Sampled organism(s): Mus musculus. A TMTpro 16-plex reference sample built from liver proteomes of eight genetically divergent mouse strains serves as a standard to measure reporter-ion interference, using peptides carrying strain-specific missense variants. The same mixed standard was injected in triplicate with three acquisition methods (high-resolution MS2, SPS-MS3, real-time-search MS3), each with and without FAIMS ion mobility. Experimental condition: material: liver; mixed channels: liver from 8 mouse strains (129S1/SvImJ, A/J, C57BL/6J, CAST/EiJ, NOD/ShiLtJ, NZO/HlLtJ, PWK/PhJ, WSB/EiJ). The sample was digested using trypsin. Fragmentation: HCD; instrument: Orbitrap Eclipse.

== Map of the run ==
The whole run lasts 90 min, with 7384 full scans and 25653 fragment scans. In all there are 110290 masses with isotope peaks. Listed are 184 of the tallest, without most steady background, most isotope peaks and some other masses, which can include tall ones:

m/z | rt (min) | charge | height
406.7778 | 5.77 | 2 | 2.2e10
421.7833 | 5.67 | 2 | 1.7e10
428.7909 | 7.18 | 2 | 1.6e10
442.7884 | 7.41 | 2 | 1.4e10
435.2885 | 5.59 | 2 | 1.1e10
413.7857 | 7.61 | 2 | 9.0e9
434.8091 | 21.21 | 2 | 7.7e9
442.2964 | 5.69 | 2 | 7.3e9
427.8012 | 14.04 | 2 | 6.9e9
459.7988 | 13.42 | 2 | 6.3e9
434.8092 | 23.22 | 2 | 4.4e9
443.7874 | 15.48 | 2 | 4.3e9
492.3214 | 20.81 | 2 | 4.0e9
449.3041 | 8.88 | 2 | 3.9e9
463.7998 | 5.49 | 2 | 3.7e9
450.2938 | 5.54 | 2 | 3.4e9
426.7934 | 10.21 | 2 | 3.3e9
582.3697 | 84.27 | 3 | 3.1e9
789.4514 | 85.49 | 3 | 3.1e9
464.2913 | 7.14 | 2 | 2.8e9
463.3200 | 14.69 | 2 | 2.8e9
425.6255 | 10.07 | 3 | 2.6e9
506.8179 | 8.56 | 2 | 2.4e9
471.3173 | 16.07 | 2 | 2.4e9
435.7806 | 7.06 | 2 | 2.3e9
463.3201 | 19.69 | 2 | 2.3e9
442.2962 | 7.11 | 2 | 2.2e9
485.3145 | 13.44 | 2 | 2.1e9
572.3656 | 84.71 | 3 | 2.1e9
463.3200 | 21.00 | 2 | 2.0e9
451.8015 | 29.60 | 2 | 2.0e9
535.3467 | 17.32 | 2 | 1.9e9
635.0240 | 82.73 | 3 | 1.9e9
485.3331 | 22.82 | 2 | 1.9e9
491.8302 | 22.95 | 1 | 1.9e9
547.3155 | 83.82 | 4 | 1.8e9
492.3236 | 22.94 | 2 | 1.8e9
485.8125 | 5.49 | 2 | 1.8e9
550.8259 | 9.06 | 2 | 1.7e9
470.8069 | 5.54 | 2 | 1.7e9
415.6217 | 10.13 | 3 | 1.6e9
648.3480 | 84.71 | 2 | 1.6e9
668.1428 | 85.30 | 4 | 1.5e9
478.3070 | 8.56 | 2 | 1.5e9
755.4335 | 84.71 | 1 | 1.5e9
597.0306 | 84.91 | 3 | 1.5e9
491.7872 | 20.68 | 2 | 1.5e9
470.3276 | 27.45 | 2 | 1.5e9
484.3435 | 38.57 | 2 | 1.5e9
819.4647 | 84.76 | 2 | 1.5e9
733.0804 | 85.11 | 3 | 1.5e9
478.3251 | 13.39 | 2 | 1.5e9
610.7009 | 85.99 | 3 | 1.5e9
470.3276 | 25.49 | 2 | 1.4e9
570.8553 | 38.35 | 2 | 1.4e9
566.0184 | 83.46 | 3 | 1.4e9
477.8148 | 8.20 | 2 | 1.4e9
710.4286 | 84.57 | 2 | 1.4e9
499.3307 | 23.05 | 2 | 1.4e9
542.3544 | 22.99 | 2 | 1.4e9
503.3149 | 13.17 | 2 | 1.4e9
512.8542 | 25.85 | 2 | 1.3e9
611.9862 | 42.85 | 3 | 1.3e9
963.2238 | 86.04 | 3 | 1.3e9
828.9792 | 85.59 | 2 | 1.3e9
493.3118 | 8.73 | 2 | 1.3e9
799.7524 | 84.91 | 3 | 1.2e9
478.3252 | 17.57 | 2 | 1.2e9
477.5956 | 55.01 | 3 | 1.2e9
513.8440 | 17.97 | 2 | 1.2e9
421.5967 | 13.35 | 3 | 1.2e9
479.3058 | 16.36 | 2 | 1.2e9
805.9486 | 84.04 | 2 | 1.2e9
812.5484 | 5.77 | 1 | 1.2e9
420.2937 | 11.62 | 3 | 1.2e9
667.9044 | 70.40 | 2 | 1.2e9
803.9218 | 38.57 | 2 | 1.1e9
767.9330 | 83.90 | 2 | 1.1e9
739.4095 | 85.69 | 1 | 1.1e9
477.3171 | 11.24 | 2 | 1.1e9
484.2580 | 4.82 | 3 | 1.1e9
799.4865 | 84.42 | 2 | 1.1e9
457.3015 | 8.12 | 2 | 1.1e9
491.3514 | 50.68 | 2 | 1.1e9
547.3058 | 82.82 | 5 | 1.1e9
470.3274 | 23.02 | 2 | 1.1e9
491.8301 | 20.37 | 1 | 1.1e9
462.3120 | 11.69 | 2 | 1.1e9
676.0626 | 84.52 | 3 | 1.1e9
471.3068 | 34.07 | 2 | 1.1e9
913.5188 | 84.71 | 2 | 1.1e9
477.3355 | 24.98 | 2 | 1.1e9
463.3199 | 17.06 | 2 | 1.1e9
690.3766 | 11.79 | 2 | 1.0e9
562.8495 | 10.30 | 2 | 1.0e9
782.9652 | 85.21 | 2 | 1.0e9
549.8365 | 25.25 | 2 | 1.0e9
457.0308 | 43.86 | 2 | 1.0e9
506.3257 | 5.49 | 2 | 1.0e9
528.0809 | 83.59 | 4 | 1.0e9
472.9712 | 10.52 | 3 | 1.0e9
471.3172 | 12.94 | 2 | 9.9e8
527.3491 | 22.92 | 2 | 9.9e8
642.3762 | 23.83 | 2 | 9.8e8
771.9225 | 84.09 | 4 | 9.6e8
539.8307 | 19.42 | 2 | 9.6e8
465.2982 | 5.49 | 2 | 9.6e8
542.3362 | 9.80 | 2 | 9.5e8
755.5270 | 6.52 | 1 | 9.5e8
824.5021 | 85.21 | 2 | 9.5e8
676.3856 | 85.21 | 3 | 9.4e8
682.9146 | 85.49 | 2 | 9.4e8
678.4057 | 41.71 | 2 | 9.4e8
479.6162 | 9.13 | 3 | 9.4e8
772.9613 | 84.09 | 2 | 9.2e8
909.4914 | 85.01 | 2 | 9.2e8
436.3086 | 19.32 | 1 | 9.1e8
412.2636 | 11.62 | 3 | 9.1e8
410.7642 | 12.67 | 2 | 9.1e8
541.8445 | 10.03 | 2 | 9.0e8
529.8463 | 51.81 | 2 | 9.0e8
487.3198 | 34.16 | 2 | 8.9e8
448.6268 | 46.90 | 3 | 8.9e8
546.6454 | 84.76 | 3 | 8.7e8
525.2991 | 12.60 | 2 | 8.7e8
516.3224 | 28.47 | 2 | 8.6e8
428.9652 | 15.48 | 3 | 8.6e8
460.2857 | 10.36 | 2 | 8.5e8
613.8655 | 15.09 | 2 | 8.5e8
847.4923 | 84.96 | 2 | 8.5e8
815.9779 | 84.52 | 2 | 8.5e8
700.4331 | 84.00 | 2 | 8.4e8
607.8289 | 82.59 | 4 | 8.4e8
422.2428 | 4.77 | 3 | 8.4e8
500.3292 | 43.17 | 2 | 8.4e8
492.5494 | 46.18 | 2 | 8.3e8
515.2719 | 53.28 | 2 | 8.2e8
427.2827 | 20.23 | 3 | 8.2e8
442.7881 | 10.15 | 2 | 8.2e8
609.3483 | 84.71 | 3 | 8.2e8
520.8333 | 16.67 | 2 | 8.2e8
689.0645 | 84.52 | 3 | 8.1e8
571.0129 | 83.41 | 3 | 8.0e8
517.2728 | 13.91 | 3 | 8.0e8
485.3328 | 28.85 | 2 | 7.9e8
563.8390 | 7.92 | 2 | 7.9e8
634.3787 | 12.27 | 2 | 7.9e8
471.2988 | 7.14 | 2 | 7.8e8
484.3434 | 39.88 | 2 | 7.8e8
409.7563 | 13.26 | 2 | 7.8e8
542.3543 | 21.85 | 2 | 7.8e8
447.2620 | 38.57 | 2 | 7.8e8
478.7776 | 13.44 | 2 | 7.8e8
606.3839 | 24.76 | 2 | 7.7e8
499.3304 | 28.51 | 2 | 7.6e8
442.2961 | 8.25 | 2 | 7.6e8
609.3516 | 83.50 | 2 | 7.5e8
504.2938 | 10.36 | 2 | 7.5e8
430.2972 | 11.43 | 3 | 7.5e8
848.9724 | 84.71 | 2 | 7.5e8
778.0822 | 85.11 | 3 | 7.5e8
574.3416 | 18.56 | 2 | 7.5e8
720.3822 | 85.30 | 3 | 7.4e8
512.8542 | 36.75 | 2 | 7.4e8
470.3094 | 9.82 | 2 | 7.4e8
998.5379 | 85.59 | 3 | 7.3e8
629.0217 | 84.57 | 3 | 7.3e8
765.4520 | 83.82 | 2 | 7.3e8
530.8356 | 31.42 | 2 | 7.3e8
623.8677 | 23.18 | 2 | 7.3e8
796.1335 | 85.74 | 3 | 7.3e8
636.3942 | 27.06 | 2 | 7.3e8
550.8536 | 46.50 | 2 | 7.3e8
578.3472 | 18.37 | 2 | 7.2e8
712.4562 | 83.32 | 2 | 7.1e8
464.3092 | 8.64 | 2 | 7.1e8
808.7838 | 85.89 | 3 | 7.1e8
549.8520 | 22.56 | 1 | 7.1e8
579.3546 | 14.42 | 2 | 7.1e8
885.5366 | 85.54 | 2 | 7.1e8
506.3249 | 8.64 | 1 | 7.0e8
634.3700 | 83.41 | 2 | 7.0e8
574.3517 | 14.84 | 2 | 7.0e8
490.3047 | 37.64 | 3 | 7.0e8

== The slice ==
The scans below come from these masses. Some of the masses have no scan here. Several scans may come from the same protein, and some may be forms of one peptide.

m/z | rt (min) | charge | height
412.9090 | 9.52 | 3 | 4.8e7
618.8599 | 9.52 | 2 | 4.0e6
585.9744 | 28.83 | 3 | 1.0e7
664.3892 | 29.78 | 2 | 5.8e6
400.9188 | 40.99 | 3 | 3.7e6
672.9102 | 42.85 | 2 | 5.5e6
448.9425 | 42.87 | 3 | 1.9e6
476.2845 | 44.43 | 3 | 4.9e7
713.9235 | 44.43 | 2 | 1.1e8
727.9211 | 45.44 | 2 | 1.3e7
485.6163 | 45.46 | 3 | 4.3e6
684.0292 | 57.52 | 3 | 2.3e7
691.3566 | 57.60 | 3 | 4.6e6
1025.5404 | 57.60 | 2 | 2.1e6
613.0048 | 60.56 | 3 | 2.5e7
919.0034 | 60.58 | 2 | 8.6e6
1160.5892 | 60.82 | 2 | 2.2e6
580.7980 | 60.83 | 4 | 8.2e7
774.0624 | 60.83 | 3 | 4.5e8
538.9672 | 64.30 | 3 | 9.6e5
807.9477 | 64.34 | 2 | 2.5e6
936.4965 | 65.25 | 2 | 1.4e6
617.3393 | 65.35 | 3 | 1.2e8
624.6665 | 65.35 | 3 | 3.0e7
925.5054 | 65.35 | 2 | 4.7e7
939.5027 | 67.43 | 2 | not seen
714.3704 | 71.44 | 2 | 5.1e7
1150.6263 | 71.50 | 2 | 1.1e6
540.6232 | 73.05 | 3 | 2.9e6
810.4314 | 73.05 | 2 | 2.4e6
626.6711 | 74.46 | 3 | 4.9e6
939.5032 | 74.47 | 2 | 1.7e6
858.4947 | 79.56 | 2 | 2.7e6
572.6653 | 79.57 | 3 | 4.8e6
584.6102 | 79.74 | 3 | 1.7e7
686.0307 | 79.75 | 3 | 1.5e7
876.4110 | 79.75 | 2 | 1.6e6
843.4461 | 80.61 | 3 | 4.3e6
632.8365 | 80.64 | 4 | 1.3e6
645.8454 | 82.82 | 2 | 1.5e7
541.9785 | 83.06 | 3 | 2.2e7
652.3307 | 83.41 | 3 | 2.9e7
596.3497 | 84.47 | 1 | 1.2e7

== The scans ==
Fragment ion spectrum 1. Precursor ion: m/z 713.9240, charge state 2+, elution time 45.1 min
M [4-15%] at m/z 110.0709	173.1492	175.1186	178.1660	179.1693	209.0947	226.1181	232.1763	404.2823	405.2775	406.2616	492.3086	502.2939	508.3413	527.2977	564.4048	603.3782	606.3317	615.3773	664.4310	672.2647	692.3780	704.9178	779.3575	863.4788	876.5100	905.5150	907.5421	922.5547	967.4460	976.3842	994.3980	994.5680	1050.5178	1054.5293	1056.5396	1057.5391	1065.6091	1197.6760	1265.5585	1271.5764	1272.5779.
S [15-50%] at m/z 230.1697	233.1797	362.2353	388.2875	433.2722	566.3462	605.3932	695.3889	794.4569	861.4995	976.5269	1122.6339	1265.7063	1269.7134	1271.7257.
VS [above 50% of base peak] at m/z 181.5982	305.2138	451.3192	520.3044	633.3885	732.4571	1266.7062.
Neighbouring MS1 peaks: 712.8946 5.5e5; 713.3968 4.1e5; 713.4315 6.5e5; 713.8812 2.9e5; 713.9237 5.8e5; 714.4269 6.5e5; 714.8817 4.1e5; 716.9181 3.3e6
Call: [TMTpro]-GASIVEDK[TMTpro]
Confidence: firm, 99%
Other contenders: -
Interpreted peaks: {"intact tag": 305.21, "b1": 362.24, "a2": 405.28, "b2": 433.27, "y1": 451.32, "a3": 492.31, "b3-H2O": 502.29, "b3": 520.30, "y2": 566.35, "a4": 605.39, "b4-H2O": 615.38, "b4": 633.39, "y3": 695.39, "p-H2O 2+": 704.92, "b5": 732.46, "y4": 794.46, "b6": 861.50, "y5": 907.54, "b7": 976.53, "y6": 994.57, "y7": 1065.61}

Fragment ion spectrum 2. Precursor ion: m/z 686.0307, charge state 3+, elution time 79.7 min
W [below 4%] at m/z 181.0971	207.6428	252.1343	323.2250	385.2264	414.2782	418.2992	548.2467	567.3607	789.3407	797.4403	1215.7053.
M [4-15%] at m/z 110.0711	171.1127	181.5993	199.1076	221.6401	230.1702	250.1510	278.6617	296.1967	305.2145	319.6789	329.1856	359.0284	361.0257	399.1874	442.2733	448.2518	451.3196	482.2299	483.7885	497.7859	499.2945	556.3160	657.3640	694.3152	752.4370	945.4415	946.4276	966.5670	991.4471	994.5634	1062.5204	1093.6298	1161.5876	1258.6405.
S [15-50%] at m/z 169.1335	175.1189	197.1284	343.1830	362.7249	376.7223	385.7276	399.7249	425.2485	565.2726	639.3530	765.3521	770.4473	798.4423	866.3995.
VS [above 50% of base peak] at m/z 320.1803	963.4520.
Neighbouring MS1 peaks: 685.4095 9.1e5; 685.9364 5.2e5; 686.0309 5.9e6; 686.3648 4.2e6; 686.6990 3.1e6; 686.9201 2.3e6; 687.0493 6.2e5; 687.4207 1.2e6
Call: unknown

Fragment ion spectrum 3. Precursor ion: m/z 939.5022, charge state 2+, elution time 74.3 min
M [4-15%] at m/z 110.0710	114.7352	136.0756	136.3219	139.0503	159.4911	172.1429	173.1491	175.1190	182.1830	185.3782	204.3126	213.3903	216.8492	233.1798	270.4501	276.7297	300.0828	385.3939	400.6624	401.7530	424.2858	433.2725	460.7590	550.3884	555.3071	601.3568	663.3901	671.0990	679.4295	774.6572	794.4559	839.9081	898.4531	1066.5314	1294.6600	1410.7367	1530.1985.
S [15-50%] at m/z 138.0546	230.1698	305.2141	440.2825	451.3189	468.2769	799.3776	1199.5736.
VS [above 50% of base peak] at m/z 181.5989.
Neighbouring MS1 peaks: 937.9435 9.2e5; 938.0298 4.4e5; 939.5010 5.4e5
Call: [TMTpro]-YST[Formyl]DVSVDEVK[TMTpro]
Confidence: good, 85%
Other contenders: -
Interpreted peaks: {"imm. Y": 136.08, "intact tag": 305.21, "a1": 440.28, "y1": 451.32, "b1": 468.28, "y2": 550.39, "b2": 555.31, "y3": 679.43, "y4": 794.46, "b4": 799.38, "b5": 898.45, "b7-H2O": 1066.53, "b8": 1199.57, "y10": 1410.74}

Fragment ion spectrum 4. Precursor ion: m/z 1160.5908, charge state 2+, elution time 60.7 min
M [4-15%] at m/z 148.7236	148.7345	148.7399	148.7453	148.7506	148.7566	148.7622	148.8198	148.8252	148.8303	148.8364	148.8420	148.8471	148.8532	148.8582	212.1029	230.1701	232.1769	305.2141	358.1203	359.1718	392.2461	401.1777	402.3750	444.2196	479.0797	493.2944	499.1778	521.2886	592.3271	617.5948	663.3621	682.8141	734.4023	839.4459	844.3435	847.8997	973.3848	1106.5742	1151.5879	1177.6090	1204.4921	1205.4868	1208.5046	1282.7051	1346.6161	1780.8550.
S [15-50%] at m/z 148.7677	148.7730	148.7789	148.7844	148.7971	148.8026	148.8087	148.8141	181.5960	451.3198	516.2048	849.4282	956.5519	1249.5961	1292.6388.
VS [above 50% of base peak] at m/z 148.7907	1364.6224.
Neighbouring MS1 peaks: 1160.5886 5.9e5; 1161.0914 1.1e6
Call: [TMTpro]-SEAAADREDDPNFFK[TMTpro]
Confidence: firm, 99%
Other contenders: -
Interpreted peaks: {"intact tag": 305.21, "internal-PNF": 359.17, "b1": 392.25, "internal-DRE": 401.18, "y1": 451.32, "a2": 493.29, "internal-DRED": 516.20, "b2": 521.29, "b3": 592.33, "b4": 663.36, "b10 2+": 682.81, "b5": 734.40, "b6": 849.43, "y5": 956.55, "p-H2O 2+": 1151.59, "b9": 1249.60, "b10-H2O": 1346.62, "b10": 1364.62}

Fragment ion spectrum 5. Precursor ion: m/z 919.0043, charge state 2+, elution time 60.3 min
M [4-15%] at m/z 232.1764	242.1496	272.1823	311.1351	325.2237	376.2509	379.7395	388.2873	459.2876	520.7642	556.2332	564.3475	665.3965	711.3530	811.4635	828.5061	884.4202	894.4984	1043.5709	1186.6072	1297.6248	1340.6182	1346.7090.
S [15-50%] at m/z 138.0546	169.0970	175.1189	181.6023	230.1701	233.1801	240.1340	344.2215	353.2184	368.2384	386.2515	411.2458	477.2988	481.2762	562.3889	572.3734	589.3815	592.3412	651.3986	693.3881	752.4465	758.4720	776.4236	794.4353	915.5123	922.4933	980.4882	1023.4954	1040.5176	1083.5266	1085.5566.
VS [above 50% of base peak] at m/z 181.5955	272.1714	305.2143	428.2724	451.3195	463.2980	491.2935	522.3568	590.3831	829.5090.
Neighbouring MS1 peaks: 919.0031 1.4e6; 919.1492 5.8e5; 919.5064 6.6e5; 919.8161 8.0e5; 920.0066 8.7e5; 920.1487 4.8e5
Call: [TMTpro]-WTTTQYTEAK[TMTpro]
Confidence: firm, 99%
Other contenders: -
Interpreted peaks: {"intact tag": 305.21, "y1": 451.32, "a1": 463.30, "b1": 491.29, "y2": 522.36, "a2": 564.35, "b2": 592.34, "y3": 651.40, "a3": 665.40, "b3": 693.39, "y4": 752.45, "b4-H2O": 776.42, "b4": 794.44, "a5": 894.50, "y5": 915.51, "b5": 922.49, "y6": 1043.57, "b6": 1085.56, "b7": 1186.61, "y9": 1346.71}

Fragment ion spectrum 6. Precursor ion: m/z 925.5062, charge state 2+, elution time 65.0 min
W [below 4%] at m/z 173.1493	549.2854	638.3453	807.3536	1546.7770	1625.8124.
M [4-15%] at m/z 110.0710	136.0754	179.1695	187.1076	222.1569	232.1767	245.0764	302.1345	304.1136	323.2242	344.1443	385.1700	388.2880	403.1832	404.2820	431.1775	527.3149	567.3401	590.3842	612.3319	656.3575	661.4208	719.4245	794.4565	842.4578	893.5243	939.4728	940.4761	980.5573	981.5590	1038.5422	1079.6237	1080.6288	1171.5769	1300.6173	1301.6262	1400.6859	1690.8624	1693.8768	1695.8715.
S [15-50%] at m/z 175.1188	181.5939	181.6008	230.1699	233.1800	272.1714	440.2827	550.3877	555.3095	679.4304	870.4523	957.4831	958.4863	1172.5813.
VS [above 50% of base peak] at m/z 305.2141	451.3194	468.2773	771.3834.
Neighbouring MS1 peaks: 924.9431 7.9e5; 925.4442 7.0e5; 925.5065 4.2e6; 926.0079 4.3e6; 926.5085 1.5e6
Relative to scan 3, the neutral mass is about 27.99 Da lighter. Shared peaks include that scan's b1, b2, y1, y2, y3 and y4. Shifted by that mass: that scan's b4 to 771.38, b5 to 870.45, b8 to 1171.58.
Call: [TMTpro]-YSTDVSVDEVK[TMTpro]
Confidence: firm, 99%
Other contenders: -
Interpreted peaks: {"imm. Y": 136.08, "internal-VS": 187.11, "internal-DE": 245.08, "internal-DVS": 302.13, "internal-STD": 304.11, "intact tag": 305.21, "internal-VDE": 344.14, "internal-STDV": 403.18, "internal-SVDE": 431.18, "a1": 440.28, "y1": 451.32, "b1": 468.28, "a2": 527.31, "y2": 550.39, "b2": 555.31, "b3-H2O": 638.35, "b3": 656.36, "y3-H2O": 661.42, "y3": 679.43, "b4": 771.38, "y4": 794.46, "a5": 842.46, "b5": 870.45, "y5": 893.52, "b6-H2O": 939.47, "b6-H2O isotope": 940.48, "b6": 957.48, "b6 isotope": 958.49, "y6": 980.56, "b7-H2O": 1038.54, "y7": 1079.62, "y7 isotope": 1080.63, "b8": 1171.58, "b9": 1300.62}

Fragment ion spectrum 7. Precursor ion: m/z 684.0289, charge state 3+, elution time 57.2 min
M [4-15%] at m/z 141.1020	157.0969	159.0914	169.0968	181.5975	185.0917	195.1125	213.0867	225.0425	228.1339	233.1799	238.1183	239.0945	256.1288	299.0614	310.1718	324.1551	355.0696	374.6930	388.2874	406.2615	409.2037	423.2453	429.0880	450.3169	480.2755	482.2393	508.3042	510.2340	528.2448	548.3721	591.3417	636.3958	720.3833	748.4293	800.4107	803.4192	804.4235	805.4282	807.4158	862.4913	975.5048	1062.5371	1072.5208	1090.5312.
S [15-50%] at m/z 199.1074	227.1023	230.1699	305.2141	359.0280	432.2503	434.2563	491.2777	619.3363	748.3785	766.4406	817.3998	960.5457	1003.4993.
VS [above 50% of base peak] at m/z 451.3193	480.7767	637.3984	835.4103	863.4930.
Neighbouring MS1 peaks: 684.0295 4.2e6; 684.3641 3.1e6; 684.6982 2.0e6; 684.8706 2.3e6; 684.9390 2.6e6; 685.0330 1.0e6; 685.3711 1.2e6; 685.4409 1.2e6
Call: [TMTpro]-EGQESPASPPEWK[TMTpro]
Confidence: firm, 99%
Other contenders: -
Interpreted peaks: {"internal-PA-CO": 141.10, "internal-SP-CO": 157.10, "imm. W": 159.09, "internal-PA": 169.10, "internal-SP": 185.09, "internal-PP": 195.11, "internal-PE-CO": 199.11, "internal-PE": 227.10, "internal-SPA-H2O": 238.12, "internal-SPA": 256.13, "intact tag": 305.21, "internal-PPE": 324.16, "a1": 406.26, "y4-H2O 2+": 423.25, "y4 2+": 432.25, "b1": 434.26, "y1": 451.32, "y5 2+": 480.78, "b2": 491.28, "internal-PPEW": 510.23, "a3": 591.34, "b3": 619.34, "y2": 637.40, "a4": 720.38, "b4": 748.38, "y3-H2O": 748.43, "y3": 766.44, "a5": 807.42, "b5-H2O": 817.40, "b5": 835.41, "y4": 863.49, "y5": 960.55, "a7": 975.50, "b7": 1003.50, "a8": 1062.54, "b8-H2O": 1072.52, "b8": 1090.53}

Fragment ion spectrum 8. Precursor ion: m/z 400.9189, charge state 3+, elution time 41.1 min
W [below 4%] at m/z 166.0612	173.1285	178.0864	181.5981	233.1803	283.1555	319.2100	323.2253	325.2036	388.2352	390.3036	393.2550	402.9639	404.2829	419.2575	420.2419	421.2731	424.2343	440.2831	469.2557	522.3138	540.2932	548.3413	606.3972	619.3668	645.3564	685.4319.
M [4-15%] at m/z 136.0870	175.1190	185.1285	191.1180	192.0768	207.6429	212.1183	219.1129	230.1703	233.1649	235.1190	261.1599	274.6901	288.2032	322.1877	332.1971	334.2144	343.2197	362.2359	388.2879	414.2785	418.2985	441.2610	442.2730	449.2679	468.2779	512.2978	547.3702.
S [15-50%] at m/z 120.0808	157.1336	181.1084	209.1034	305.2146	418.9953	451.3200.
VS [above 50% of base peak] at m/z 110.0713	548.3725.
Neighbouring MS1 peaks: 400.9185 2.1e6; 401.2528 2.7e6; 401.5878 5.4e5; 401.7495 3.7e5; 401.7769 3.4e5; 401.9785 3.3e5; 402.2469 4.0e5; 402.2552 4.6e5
Call: LAFIAHPK[TMTpro]
Confidence: good, 90%
Other contenders: -
Interpreted peaks: {"imm. H": 110.07, "imm. F": 120.08, "a2": 157.13, "internal-AH-CO": 181.11, "b2": 185.13, "internal-AF-CO": 191.12, "internal-AH": 209.10, "internal-AF": 219.11, "internal-FI-CO": 233.16, "internal-HP": 235.12, "internal-FI": 261.16, "y2 2+": 274.69, "intact tag": 305.21, "internal-IAH": 322.19, "b3": 332.20, "y3 2+": 343.22, "y1": 451.32, "internal-FIAH": 469.26, "y2": 548.37, "y3": 685.43}

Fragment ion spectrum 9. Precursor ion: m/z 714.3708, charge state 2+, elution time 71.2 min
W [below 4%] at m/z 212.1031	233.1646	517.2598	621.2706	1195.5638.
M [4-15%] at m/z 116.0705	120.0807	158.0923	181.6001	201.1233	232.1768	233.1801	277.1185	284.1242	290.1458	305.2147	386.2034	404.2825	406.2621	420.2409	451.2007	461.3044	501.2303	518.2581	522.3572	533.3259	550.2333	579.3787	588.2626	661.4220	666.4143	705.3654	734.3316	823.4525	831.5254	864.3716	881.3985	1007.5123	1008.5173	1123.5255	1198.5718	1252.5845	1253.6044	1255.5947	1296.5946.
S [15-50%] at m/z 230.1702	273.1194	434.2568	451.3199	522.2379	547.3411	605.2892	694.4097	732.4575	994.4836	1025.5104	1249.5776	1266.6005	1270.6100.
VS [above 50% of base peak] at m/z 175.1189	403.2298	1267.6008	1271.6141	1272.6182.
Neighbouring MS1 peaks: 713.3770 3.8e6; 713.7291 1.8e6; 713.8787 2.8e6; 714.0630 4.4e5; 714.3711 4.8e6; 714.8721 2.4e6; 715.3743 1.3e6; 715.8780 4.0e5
Call: [TMTpro]-ELFESDLDR
Confidence: firm, 99%
Other contenders: -
Interpreted peaks: {"imm. F": 120.08, "y1-NH3": 158.09, "y1": 175.12, "y2-NH3": 273.12, "internal-FE": 277.12, "y2": 290.15, "intact tag": 305.21, "y3-NH3": 386.20, "y3": 403.23, "a1": 406.26, "b1": 434.26, "y4-NH3": 501.23, "y4": 518.26, "b2": 547.34, "y5-NH3": 588.26, "y5": 605.29, "a3": 666.41, "b3": 694.41, "p-H2O 2+": 705.37, "y6": 734.33, "b4": 823.45, "y7-NH3": 864.37, "y7": 881.40, "y8": 994.48, "b6": 1025.51}

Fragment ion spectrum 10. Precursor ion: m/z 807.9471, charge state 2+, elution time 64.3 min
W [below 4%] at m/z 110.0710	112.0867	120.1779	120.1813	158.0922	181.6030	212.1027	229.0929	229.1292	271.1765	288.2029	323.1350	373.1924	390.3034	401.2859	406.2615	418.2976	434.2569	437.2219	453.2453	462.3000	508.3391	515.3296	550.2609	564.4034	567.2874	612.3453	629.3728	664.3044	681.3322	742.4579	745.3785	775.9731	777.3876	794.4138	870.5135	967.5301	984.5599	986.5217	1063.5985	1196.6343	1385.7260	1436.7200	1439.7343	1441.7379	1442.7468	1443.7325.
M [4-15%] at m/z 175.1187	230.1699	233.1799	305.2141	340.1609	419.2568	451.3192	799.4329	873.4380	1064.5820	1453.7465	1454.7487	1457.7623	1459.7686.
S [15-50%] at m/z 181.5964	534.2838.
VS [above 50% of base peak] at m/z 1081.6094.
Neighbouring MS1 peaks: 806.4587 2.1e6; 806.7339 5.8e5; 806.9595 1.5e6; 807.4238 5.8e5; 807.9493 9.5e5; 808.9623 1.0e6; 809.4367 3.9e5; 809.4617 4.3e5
Call: [TMTpro]-NDPNQLNNLIR
Confidence: firm, 99%
Other contenders: -
Interpreted peaks: {"imm. R-NH3": 112.09, "y1-NH3": 158.09, "y1": 175.12, "internal-PN": 212.10, "internal-NN": 229.09, "y2-NH3": 271.18, "y2": 288.20, "intact tag": 305.21, "internal-PNQ": 340.16, "y3": 401.29, "b1": 419.26, "internal-PNQL": 453.25, "y4": 515.33, "b2": 534.28, "internal-PNQLN": 567.29, "y5-NH3": 612.35, "y5": 629.37, "internal-PNQLNN": 681.33, "y6": 742.46, "b4": 745.38, "p-NH3 2+": 799.43, "y7": 870.51, "b5": 873.44, "y8-NH3": 967.53, "y8": 984.56, "b6": 986.52, "y9-NH3": 1064.58, "y9": 1081.61, "y10": 1196.63}

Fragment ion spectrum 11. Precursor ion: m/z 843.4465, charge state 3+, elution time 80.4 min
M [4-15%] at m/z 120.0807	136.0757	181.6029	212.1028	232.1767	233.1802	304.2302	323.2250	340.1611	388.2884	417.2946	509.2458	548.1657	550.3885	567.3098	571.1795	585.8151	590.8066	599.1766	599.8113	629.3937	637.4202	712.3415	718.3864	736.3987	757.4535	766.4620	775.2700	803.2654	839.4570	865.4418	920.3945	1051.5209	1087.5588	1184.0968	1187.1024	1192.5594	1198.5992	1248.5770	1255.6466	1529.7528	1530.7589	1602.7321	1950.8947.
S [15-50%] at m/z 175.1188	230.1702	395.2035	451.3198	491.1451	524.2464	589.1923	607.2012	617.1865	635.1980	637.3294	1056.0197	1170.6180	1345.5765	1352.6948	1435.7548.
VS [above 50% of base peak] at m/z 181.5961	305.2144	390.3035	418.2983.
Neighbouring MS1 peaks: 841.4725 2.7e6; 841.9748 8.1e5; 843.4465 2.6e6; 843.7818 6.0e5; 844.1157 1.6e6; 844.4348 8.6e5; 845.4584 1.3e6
Call: [TMTpro]-IPNQFQGSPPAPSDESVK[TMTpro], carrying a sodium ion in place of a proton (+21.982 Da) at an undetermined site
Confidence: good, 90%
Other contenders: -
Interpreted peaks: {"imm. F": 120.08, "intact tag": 305.21, "internal-PNQ": 340.16, "a1": 390.30, "b1": 418.30, "y1": 451.32, "y2": 550.39, "b3": 629.39, "y3": 637.42, "b4": 757.45, "y4": 766.46, "y17 2+": 1056.02, "y7": 1087.56, "y9": 1255.65, "y10": 1352.69}

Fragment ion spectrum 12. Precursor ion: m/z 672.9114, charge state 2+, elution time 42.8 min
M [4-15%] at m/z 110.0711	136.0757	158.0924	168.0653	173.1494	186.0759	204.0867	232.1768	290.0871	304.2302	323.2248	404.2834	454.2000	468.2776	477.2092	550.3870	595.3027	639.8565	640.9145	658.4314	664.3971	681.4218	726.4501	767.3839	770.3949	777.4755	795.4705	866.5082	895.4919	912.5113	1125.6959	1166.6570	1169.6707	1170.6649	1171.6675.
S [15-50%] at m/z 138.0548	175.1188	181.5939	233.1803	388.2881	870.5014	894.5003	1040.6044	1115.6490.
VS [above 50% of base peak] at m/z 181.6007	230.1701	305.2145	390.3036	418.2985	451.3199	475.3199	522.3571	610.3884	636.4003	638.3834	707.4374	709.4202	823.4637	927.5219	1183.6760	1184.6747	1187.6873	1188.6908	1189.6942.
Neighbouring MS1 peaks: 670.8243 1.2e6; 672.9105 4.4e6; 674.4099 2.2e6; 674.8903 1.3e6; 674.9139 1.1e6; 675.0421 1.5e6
Call: [TMTpro]-LGYANAK[TMTpro]
Confidence: firm, 99%
Other contenders: -
Interpreted peaks: {"imm. Y": 136.08, "intact tag": 305.21, "a1": 390.30, "b1": 418.30, "y1": 451.32, "b2": 475.32, "y2": 522.36, "a3": 610.39, "y3": 636.40, "b3": 638.38, "p-NH3 2+": 664.40, "a4": 681.42, "y4": 707.44, "b4": 709.42, "a5": 795.47, "b5": 823.46, "a6": 866.51, "y5": 870.50, "b6": 894.50, "y6": 927.52}

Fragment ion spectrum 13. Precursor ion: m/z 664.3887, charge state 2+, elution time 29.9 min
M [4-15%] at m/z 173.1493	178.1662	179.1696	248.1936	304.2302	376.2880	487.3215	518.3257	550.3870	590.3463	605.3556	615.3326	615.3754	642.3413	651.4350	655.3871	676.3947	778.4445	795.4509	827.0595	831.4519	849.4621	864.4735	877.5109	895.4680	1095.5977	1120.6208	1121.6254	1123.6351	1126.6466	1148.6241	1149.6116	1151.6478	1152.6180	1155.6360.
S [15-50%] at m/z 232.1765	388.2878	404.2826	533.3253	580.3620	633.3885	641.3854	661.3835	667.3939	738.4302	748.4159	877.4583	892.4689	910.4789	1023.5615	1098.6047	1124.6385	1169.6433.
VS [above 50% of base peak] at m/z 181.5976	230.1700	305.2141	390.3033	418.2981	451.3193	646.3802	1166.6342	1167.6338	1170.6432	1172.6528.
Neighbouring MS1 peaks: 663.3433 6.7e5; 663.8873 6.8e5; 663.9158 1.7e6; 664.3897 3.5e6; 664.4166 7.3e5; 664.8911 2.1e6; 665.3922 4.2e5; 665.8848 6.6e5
Call: [TMTpro]-IS[Formyl]GASEK[TMTpro]
Confidence: good, 90%
Other contenders: -
Interpreted peaks: {"intact tag": 305.21, "a1": 390.30, "b1": 418.30, "y1": 451.32, "b2": 533.33, "y2": 580.36, "b3": 590.35, "a4": 633.39, "p-H2O 2+": 655.39, "b4": 661.38, "y3": 667.39, "y4": 738.43, "b5": 748.42, "y5": 795.45, "a6": 849.46, "b6": 877.46, "y6-H2O": 892.47, "y6": 910.48}

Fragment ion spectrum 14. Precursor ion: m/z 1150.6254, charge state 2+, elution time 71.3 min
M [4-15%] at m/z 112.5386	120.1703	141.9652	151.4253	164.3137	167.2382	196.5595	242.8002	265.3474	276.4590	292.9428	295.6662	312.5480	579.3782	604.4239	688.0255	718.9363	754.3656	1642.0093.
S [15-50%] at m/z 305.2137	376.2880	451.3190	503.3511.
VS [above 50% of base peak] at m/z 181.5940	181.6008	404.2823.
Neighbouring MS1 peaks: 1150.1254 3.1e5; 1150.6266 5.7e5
Call: [TMTpro]-VVGNTTSGSYSYSIQK[TMTpro] via the M+1 peak
Confidence: good, 90%
Other contenders: -
Interpreted peaks: {"intact tag": 305.21, "a1": 376.29, "b1": 404.28, "y1": 451.32, "b2": 503.35, "y2": 579.38}

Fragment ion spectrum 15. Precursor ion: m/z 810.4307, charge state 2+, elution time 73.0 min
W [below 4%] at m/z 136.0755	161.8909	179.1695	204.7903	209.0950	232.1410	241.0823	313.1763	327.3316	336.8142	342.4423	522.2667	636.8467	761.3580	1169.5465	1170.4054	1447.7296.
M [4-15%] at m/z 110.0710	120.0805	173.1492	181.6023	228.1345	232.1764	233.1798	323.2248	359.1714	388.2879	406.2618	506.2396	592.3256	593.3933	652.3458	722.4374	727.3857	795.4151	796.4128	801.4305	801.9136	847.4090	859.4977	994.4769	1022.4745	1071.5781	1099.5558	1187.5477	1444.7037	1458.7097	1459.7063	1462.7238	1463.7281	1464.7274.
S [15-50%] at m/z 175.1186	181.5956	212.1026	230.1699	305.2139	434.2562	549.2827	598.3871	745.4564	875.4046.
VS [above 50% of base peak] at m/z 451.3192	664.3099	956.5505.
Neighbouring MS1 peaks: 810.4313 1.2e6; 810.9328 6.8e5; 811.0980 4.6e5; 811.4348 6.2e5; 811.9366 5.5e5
Compared with scan 4, this peptide measures about 700.32 Da lighter. The peaks in common include scan 4's y1 and y5. Shifted by that mass: scan 4's b9 to 549.28 (b2 here), b10 to 664.31 (b3 here).
Call: [TMTpro]-EDDPNFFK[TMTpro]
Confidence: firm, 99%
Other contenders: -
Interpreted peaks: {"imm. F": 120.08, "internal-PN": 212.10, "intact tag": 305.21, "internal-PNF": 359.17, "a1": 406.26, "b1": 434.26, "y1": 451.32, "internal-PNFF": 506.24, "b2": 549.28, "y2": 598.39, "b3": 664.31, "y3": 745.46, "b4": 761.36, "p-H2O 2+": 801.43, "p-NH3 2+": 801.91, "a5": 847.41, "y4": 859.50, "b5": 875.40, "y5": 956.55, "a6": 994.48, "b6": 1022.47, "y6": 1071.58, "b7": 1169.55}

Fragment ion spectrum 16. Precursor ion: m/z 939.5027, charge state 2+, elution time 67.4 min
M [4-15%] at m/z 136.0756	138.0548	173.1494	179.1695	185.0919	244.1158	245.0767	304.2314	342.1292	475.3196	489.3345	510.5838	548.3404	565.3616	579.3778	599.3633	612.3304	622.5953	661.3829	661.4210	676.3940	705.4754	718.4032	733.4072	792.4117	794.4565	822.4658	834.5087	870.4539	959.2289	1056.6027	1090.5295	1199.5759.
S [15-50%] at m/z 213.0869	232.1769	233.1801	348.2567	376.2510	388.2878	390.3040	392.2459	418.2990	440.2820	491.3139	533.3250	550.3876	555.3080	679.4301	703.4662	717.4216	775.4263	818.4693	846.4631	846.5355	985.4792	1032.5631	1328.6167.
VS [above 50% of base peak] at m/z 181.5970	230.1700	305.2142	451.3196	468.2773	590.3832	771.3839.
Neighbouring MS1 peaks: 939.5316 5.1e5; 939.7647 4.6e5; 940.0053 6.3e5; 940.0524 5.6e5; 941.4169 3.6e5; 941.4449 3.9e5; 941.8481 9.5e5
Same precursor as scan 3, but 7 min earlier. A modification may sit on another residue here, which would move the fragments between the two sites. Recurring here: that scan's b1, b2, b8, y1, y2, y3 and y4.
Call: [TMTpro]-YSTDVS[Formyl]VDEVK[TMTpro]
Confidence: good, 90%
Other contenders: -
Interpreted peaks: {"imm. Y": 136.08, "intact tag": 305.21, "a1": 440.28, "y1": 451.32, "b1": 468.28, "y2": 550.39, "b2": 555.31, "y3-H2O": 661.42, "y3": 679.43, "b4": 771.38, "y4": 794.46, "b5": 870.45, "b6": 985.48, "b8": 1199.58, "b9": 1328.62}

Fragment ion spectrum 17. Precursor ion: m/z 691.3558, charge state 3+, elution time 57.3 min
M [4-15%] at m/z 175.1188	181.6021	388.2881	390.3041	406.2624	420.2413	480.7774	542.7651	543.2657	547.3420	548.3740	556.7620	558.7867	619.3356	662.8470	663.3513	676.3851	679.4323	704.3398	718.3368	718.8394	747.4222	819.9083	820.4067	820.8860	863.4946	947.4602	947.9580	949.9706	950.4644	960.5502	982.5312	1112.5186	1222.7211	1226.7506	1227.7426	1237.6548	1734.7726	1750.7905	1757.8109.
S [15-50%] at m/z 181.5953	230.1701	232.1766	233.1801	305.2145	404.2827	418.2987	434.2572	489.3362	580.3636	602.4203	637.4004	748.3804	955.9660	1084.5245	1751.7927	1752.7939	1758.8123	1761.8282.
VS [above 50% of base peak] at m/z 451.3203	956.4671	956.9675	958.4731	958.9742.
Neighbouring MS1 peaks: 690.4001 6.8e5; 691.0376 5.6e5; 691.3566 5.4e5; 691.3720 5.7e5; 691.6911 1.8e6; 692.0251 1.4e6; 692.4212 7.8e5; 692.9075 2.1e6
Call: no confident match

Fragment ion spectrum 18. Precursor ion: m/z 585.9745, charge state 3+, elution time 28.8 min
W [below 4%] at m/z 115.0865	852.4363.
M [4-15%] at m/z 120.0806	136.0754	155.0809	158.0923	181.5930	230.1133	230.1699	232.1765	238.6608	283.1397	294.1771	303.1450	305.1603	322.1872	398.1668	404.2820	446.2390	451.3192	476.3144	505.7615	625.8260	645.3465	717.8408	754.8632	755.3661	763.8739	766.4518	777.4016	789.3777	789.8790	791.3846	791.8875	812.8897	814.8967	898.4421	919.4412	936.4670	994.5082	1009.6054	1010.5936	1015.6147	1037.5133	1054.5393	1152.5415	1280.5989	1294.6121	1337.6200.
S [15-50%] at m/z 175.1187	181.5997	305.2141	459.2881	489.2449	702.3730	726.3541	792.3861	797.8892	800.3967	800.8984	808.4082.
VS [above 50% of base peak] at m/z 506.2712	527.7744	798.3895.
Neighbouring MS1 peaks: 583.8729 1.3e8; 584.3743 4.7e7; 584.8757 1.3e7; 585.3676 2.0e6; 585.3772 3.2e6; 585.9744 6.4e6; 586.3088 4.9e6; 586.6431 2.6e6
Call: [TMTpro]-PGQDTQYRPSFR
Confidence: good, 90%
Other contenders: -
Interpreted peaks: {"imm. F": 120.08, "imm. Y": 136.08, "y1-NH3": 158.09, "y1": 175.12, "internal-TQ": 230.11, "y2-NH3": 305.16, "intact tag": 305.21, "y2": 322.19, "b2": 459.29, "y4-NH3": 489.24, "y4": 506.27, "y8 2+": 527.77, "b8 2+": 625.83, "y5-NH3": 645.35, "b4": 702.37, "y6-NH3": 808.41, "y7-NH3": 936.47, "y8-NH3": 1037.51, "y8": 1054.54, "y9-NH3": 1152.54, "y10-NH3": 1280.60, "y11-NH3": 1337.62}

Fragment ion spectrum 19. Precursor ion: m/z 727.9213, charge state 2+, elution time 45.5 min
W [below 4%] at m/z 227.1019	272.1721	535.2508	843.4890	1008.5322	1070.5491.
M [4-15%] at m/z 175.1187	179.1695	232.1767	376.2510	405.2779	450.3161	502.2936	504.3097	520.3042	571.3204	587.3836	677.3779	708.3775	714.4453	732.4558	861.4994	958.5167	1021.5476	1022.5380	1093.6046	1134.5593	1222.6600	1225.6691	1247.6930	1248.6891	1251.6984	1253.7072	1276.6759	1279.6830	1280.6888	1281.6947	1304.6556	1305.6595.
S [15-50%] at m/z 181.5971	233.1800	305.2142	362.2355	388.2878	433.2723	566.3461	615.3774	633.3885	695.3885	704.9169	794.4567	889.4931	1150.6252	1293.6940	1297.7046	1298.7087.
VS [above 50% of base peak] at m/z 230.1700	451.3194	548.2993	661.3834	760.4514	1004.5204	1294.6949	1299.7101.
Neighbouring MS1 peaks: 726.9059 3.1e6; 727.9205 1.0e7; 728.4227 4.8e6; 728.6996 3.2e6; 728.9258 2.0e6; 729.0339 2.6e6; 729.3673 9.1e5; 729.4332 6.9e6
Relative to scan 1, the neutral mass is about 27.99 Da heavier. Shared peaks include scan 1's b1, b2, y1, y2, y3 and y4. Shifted by that mass: that scan's b3 to 548.30, b4 to 661.38, b5 to 760.45, b6 to 889.49, b7 to 1004.52.
Call: [TMTpro]-GAS[Formyl]IVEDK[TMTpro]
Confidence: good, 85%
Other contenders: -
Interpreted peaks: {"intact tag": 305.21, "b1": 362.24, "a2": 405.28, "b2": 433.27, "y1": 451.32, "a3": 520.30, "b3": 548.30, "y2": 566.35, "a4": 633.39, "b4": 661.38, "y3-H2O": 677.38, "y3": 695.39, "a5": 732.46, "b5": 760.45, "y4": 794.46, "a6": 861.50, "b6": 889.49, "b7": 1004.52, "y7": 1093.60}

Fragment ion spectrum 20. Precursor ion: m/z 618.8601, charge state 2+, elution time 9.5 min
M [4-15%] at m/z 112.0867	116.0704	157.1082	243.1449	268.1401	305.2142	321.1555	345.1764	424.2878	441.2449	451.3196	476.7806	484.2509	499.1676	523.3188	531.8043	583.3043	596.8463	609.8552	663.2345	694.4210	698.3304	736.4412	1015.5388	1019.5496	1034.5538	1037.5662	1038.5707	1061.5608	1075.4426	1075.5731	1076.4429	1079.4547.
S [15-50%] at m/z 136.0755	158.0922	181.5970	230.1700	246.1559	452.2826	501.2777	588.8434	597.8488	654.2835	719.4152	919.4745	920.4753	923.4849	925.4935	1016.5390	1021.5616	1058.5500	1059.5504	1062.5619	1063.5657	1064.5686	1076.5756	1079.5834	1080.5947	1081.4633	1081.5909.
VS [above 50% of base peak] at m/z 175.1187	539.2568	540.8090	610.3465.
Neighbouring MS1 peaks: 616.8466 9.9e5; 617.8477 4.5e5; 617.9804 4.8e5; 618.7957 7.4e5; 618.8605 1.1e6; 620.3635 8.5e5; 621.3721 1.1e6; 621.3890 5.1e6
Call: [TMTpro]-FAGRPTQR
Confidence: good, 85%
Other contenders: -
Interpreted peaks: {"imm. R-NH3": 112.09, "y1-H2O": 157.11, "y1-NH3": 158.09, "y1": 175.12, "intact tag": 305.21, "a1": 424.29, "b1": 452.28, "y4-NH3": 484.25, "y4": 501.28, "b2": 523.32, "b7 2+": 531.80, "p-H2O 2+": 609.86, "p-NH3 2+": 610.35, "b4-NH3": 719.42, "b4": 736.44}

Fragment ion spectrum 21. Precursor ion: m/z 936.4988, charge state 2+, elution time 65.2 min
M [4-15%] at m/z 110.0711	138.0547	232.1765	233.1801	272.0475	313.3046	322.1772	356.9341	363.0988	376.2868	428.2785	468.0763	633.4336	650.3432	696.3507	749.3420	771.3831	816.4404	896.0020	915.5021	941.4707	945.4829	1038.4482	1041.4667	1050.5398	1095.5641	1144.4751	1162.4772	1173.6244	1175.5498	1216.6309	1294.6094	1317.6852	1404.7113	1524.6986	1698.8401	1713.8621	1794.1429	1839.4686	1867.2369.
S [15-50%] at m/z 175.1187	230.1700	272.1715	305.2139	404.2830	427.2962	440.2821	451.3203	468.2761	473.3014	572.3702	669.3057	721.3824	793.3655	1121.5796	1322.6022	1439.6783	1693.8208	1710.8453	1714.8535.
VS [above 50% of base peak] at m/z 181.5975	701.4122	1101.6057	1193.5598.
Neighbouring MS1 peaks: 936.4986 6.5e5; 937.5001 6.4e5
Compared with scan 6, this peptide measures about 21.99 Da heavier. Recurring here: that scan's b1, b4 and y1. Shifted by that mass: scan 6's b8 to 1193.56, b9 to 1322.60, y4 to 816.44, y5 to 915.50, y7 to 1101.61.
Call: [TMTpro]-YSTDVSVDEVK[TMTpro] with a sodium ion in place of a proton (+21.982 Da) (unlocalised)
Confidence: good, 90%
Other contenders: -
Interpreted peaks: {"intact tag": 305.21, "a1": 440.28, "y1": 451.32, "b1": 468.28, "y9-H2O 2+": 650.34, "b4": 771.38, "y4": 816.44, "y5": 915.50, "y7": 1101.61, "b8-H2O": 1175.55, "b8": 1193.56, "y8": 1216.63, "a9": 1294.61, "y9": 1317.69, "b9": 1322.60, "y10": 1404.71}

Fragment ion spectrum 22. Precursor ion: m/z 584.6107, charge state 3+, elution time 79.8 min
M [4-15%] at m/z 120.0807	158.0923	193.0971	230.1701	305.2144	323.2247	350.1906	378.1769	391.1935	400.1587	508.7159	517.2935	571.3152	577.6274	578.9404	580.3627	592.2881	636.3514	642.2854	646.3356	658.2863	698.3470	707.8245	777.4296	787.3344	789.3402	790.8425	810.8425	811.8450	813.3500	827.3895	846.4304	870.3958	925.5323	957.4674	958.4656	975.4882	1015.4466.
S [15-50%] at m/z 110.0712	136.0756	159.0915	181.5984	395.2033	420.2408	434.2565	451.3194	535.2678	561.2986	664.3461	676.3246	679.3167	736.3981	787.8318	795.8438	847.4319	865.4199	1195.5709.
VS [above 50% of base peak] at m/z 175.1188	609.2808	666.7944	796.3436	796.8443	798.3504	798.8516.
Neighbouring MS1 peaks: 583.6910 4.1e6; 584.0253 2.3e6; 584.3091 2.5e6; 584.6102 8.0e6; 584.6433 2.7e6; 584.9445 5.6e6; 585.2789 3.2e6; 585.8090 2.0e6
Call: [TMTpro]-DDGSWEVIEGYR plus a sodium ion in place of a proton (+21.982 Da), site not determined
Confidence: good, 90%
Other contenders: -
Interpreted peaks: {"imm. Y": 136.08, "y1-NH3": 158.09, "imm. W": 159.09, "y1": 175.12, "intact tag": 305.21, "y3-NH3": 378.18, "y3": 395.20, "b1": 420.24, "b2": 535.27, "p-NH3 3+": 578.94, "b3": 592.29, "y10 2+": 609.28, "y11-NH3 2+": 658.29, "y11 2+": 666.79, "b4": 679.32, "y6": 736.40, "y7-NH3": 870.40}

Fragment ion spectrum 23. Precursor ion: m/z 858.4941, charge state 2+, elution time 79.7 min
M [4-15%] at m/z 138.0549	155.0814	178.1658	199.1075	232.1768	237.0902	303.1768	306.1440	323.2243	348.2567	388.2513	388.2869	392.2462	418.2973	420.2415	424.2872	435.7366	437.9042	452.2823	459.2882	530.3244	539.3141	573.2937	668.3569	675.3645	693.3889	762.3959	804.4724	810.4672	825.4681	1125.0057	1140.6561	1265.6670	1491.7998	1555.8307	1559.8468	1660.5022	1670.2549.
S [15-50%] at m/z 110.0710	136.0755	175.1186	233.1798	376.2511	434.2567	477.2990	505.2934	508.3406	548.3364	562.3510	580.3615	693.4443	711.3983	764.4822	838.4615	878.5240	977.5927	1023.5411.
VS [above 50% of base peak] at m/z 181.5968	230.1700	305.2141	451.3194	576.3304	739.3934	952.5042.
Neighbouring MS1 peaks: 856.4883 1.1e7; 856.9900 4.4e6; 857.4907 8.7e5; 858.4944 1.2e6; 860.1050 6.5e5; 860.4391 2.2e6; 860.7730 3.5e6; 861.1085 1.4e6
Call: [TMTpro]-T[Formyl]AAYVNAIEK[TMTpro]
Confidence: good, 90%
Other contenders: -
Interpreted peaks: {"imm. Y": 136.08, "intact tag": 305.21, "internal-AAY": 306.14, "b1": 434.26, "y1": 451.32, "a2": 477.30, "b2": 505.29, "a3": 548.34, "y2-H2O": 562.35, "b3": 576.33, "y2": 580.36, "y3": 693.44, "a4": 711.40, "b4": 739.39, "y4": 764.48, "a5": 810.47, "b5": 838.46, "y5": 878.52, "b6": 952.50, "y6": 977.59, "b7": 1023.54, "y7": 1140.66, "b9": 1265.67}

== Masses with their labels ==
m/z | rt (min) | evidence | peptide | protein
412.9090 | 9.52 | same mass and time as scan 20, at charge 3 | [TMTpro]-FAGRPTQR | Dmgdh
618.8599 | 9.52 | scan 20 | [TMTpro]-FAGRPTQR | Dmgdh
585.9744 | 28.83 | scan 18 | [TMTpro]-PGQDTQYRPSFR | Dmgdh
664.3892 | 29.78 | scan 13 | [TMTpro]-IS[Formyl]GASEK[TMTpro] | Glud1
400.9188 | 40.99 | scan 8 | LAFIAHPK[TMTpro] | Rpl29
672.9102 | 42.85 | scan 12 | [TMTpro]-LGYANAK[TMTpro] | Eif2s3x (or a close relative)
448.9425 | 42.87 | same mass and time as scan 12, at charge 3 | [TMTpro]-LGYANAK[TMTpro] | Eif2s3x (or a close relative)
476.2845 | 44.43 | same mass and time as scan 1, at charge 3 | [TMTpro]-GASIVEDK[TMTpro] | Glud1
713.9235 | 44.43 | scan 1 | [TMTpro]-GASIVEDK[TMTpro] | Glud1
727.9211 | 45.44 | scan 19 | [TMTpro]-GAS[Formyl]IVEDK[TMTpro] | Glud1
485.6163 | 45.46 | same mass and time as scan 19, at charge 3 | [TMTpro]-GAS[Formyl]IVEDK[TMTpro] | Glud1
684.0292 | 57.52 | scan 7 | [TMTpro]-EGQESPASPPEWK[TMTpro] | Dmgdh
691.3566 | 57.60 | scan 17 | unknown | -
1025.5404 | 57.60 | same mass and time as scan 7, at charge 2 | [TMTpro]-EGQESPASPPEWK[TMTpro] | Dmgdh
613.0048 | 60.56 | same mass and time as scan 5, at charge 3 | [TMTpro]-WTTTQYTEAK[TMTpro] | Dmgdh
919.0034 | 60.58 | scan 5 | [TMTpro]-WTTTQYTEAK[TMTpro] | Dmgdh
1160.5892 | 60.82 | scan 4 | [TMTpro]-SEAAADREDDPNFFK[TMTpro] | Glud1
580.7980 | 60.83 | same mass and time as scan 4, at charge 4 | [TMTpro]-SEAAADREDDPNFFK[TMTpro] | Glud1
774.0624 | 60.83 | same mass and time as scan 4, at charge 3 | [TMTpro]-SEAAADREDDPNFFK[TMTpro] | Glud1
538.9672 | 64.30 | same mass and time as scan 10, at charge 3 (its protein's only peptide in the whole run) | [TMTpro]-NDPNQLNNLIR | Cmah (rests on one peptide)
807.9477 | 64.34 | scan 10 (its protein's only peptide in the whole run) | [TMTpro]-NDPNQLNNLIR | Cmah (rests on one peptide)
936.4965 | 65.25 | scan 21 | [TMTpro]-YSTDVSVDEVK[TMTpro], carrying a sodium ion in place of a proton (+21.982 Da) at an undetermined site | Glud1
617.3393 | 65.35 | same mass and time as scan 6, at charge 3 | [TMTpro]-YSTDVSVDEVK[TMTpro] | Glud1
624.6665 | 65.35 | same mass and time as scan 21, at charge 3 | [TMTpro]-YSTDVSVDEVK[TMTpro] with a sodium ion in place of a proton (+21.982 Da) (unlocalised) | Glud1
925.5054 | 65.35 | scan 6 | [TMTpro]-YSTDVSVDEVK[TMTpro] | Glud1
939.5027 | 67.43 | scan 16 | [TMTpro]-YSTDVS[Formyl]VDEVK[TMTpro] | Glud1
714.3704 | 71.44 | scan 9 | [TMTpro]-ELFESDLDR | Dmgdh
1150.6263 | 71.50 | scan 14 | [TMTpro]-VVGNTTSGSYSYSIQK[TMTpro] via the M+1 peak | Dmgdh
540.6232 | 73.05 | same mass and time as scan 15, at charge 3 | [TMTpro]-EDDPNFFK[TMTpro] | Glud1
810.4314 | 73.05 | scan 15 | [TMTpro]-EDDPNFFK[TMTpro] | Glud1
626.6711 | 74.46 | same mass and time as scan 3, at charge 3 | [TMTpro]-YST[Formyl]DVSVDEVK[TMTpro] | Glud1
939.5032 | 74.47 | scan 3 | [TMTpro]-YST[Formyl]DVSVDEVK[TMTpro] | Glud1
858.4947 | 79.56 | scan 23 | [TMTpro]-T[Formyl]AAYVNAIEK[TMTpro] | Glud1
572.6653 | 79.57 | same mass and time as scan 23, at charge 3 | [TMTpro]-T[Formyl]AAYVNAIEK[TMTpro] | Glud1
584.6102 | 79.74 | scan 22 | [TMTpro]-DDGSWEVIEGYR and a sodium ion in place of a proton (+21.982 Da), position not fixed by the fragments | Glud1
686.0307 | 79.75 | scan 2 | unknown | -
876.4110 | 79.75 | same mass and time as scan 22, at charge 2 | [TMTpro]-DDGSWEVIEGYR and a sodium ion in place of a proton (+21.982 Da), position not fixed by the fragments | Glud1
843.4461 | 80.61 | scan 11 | [TMTpro]-IPNQFQGSPPAPSDESVK[TMTpro] with a sodium ion in place of a proton (+21.982 Da); the site is not settled | Hebp1
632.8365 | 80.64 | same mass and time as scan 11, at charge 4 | [TMTpro]-IPNQFQGSPPAPSDESVK[TMTpro] + a sodium ion in place of a proton (+21.982 Da) (site open) | Hebp1
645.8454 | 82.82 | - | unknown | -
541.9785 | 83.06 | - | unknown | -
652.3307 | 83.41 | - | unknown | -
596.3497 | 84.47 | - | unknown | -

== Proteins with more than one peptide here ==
- Scans 1, 3, 4, 6, 13, 15, 16, 19, 21, 22 and 23: 7 peptides of Glutamate dehydrogenase 1, mitochondrial (Glud1, P26443). These scans cover residues 54-68, 77-84, 125-136, 152-162, 497-503 and 536-545 of its 558 residues.
- Scans 5, 7, 9, 14, 18 and 20: 6 peptides of Dimethylglycine dehydrogenase, mitochondrial (Dmgdh, Q9DBT9). These scans cover residues 28-40, 329-337, 428-437, 456-463, 492-503 and 789-804 of its 869 residues.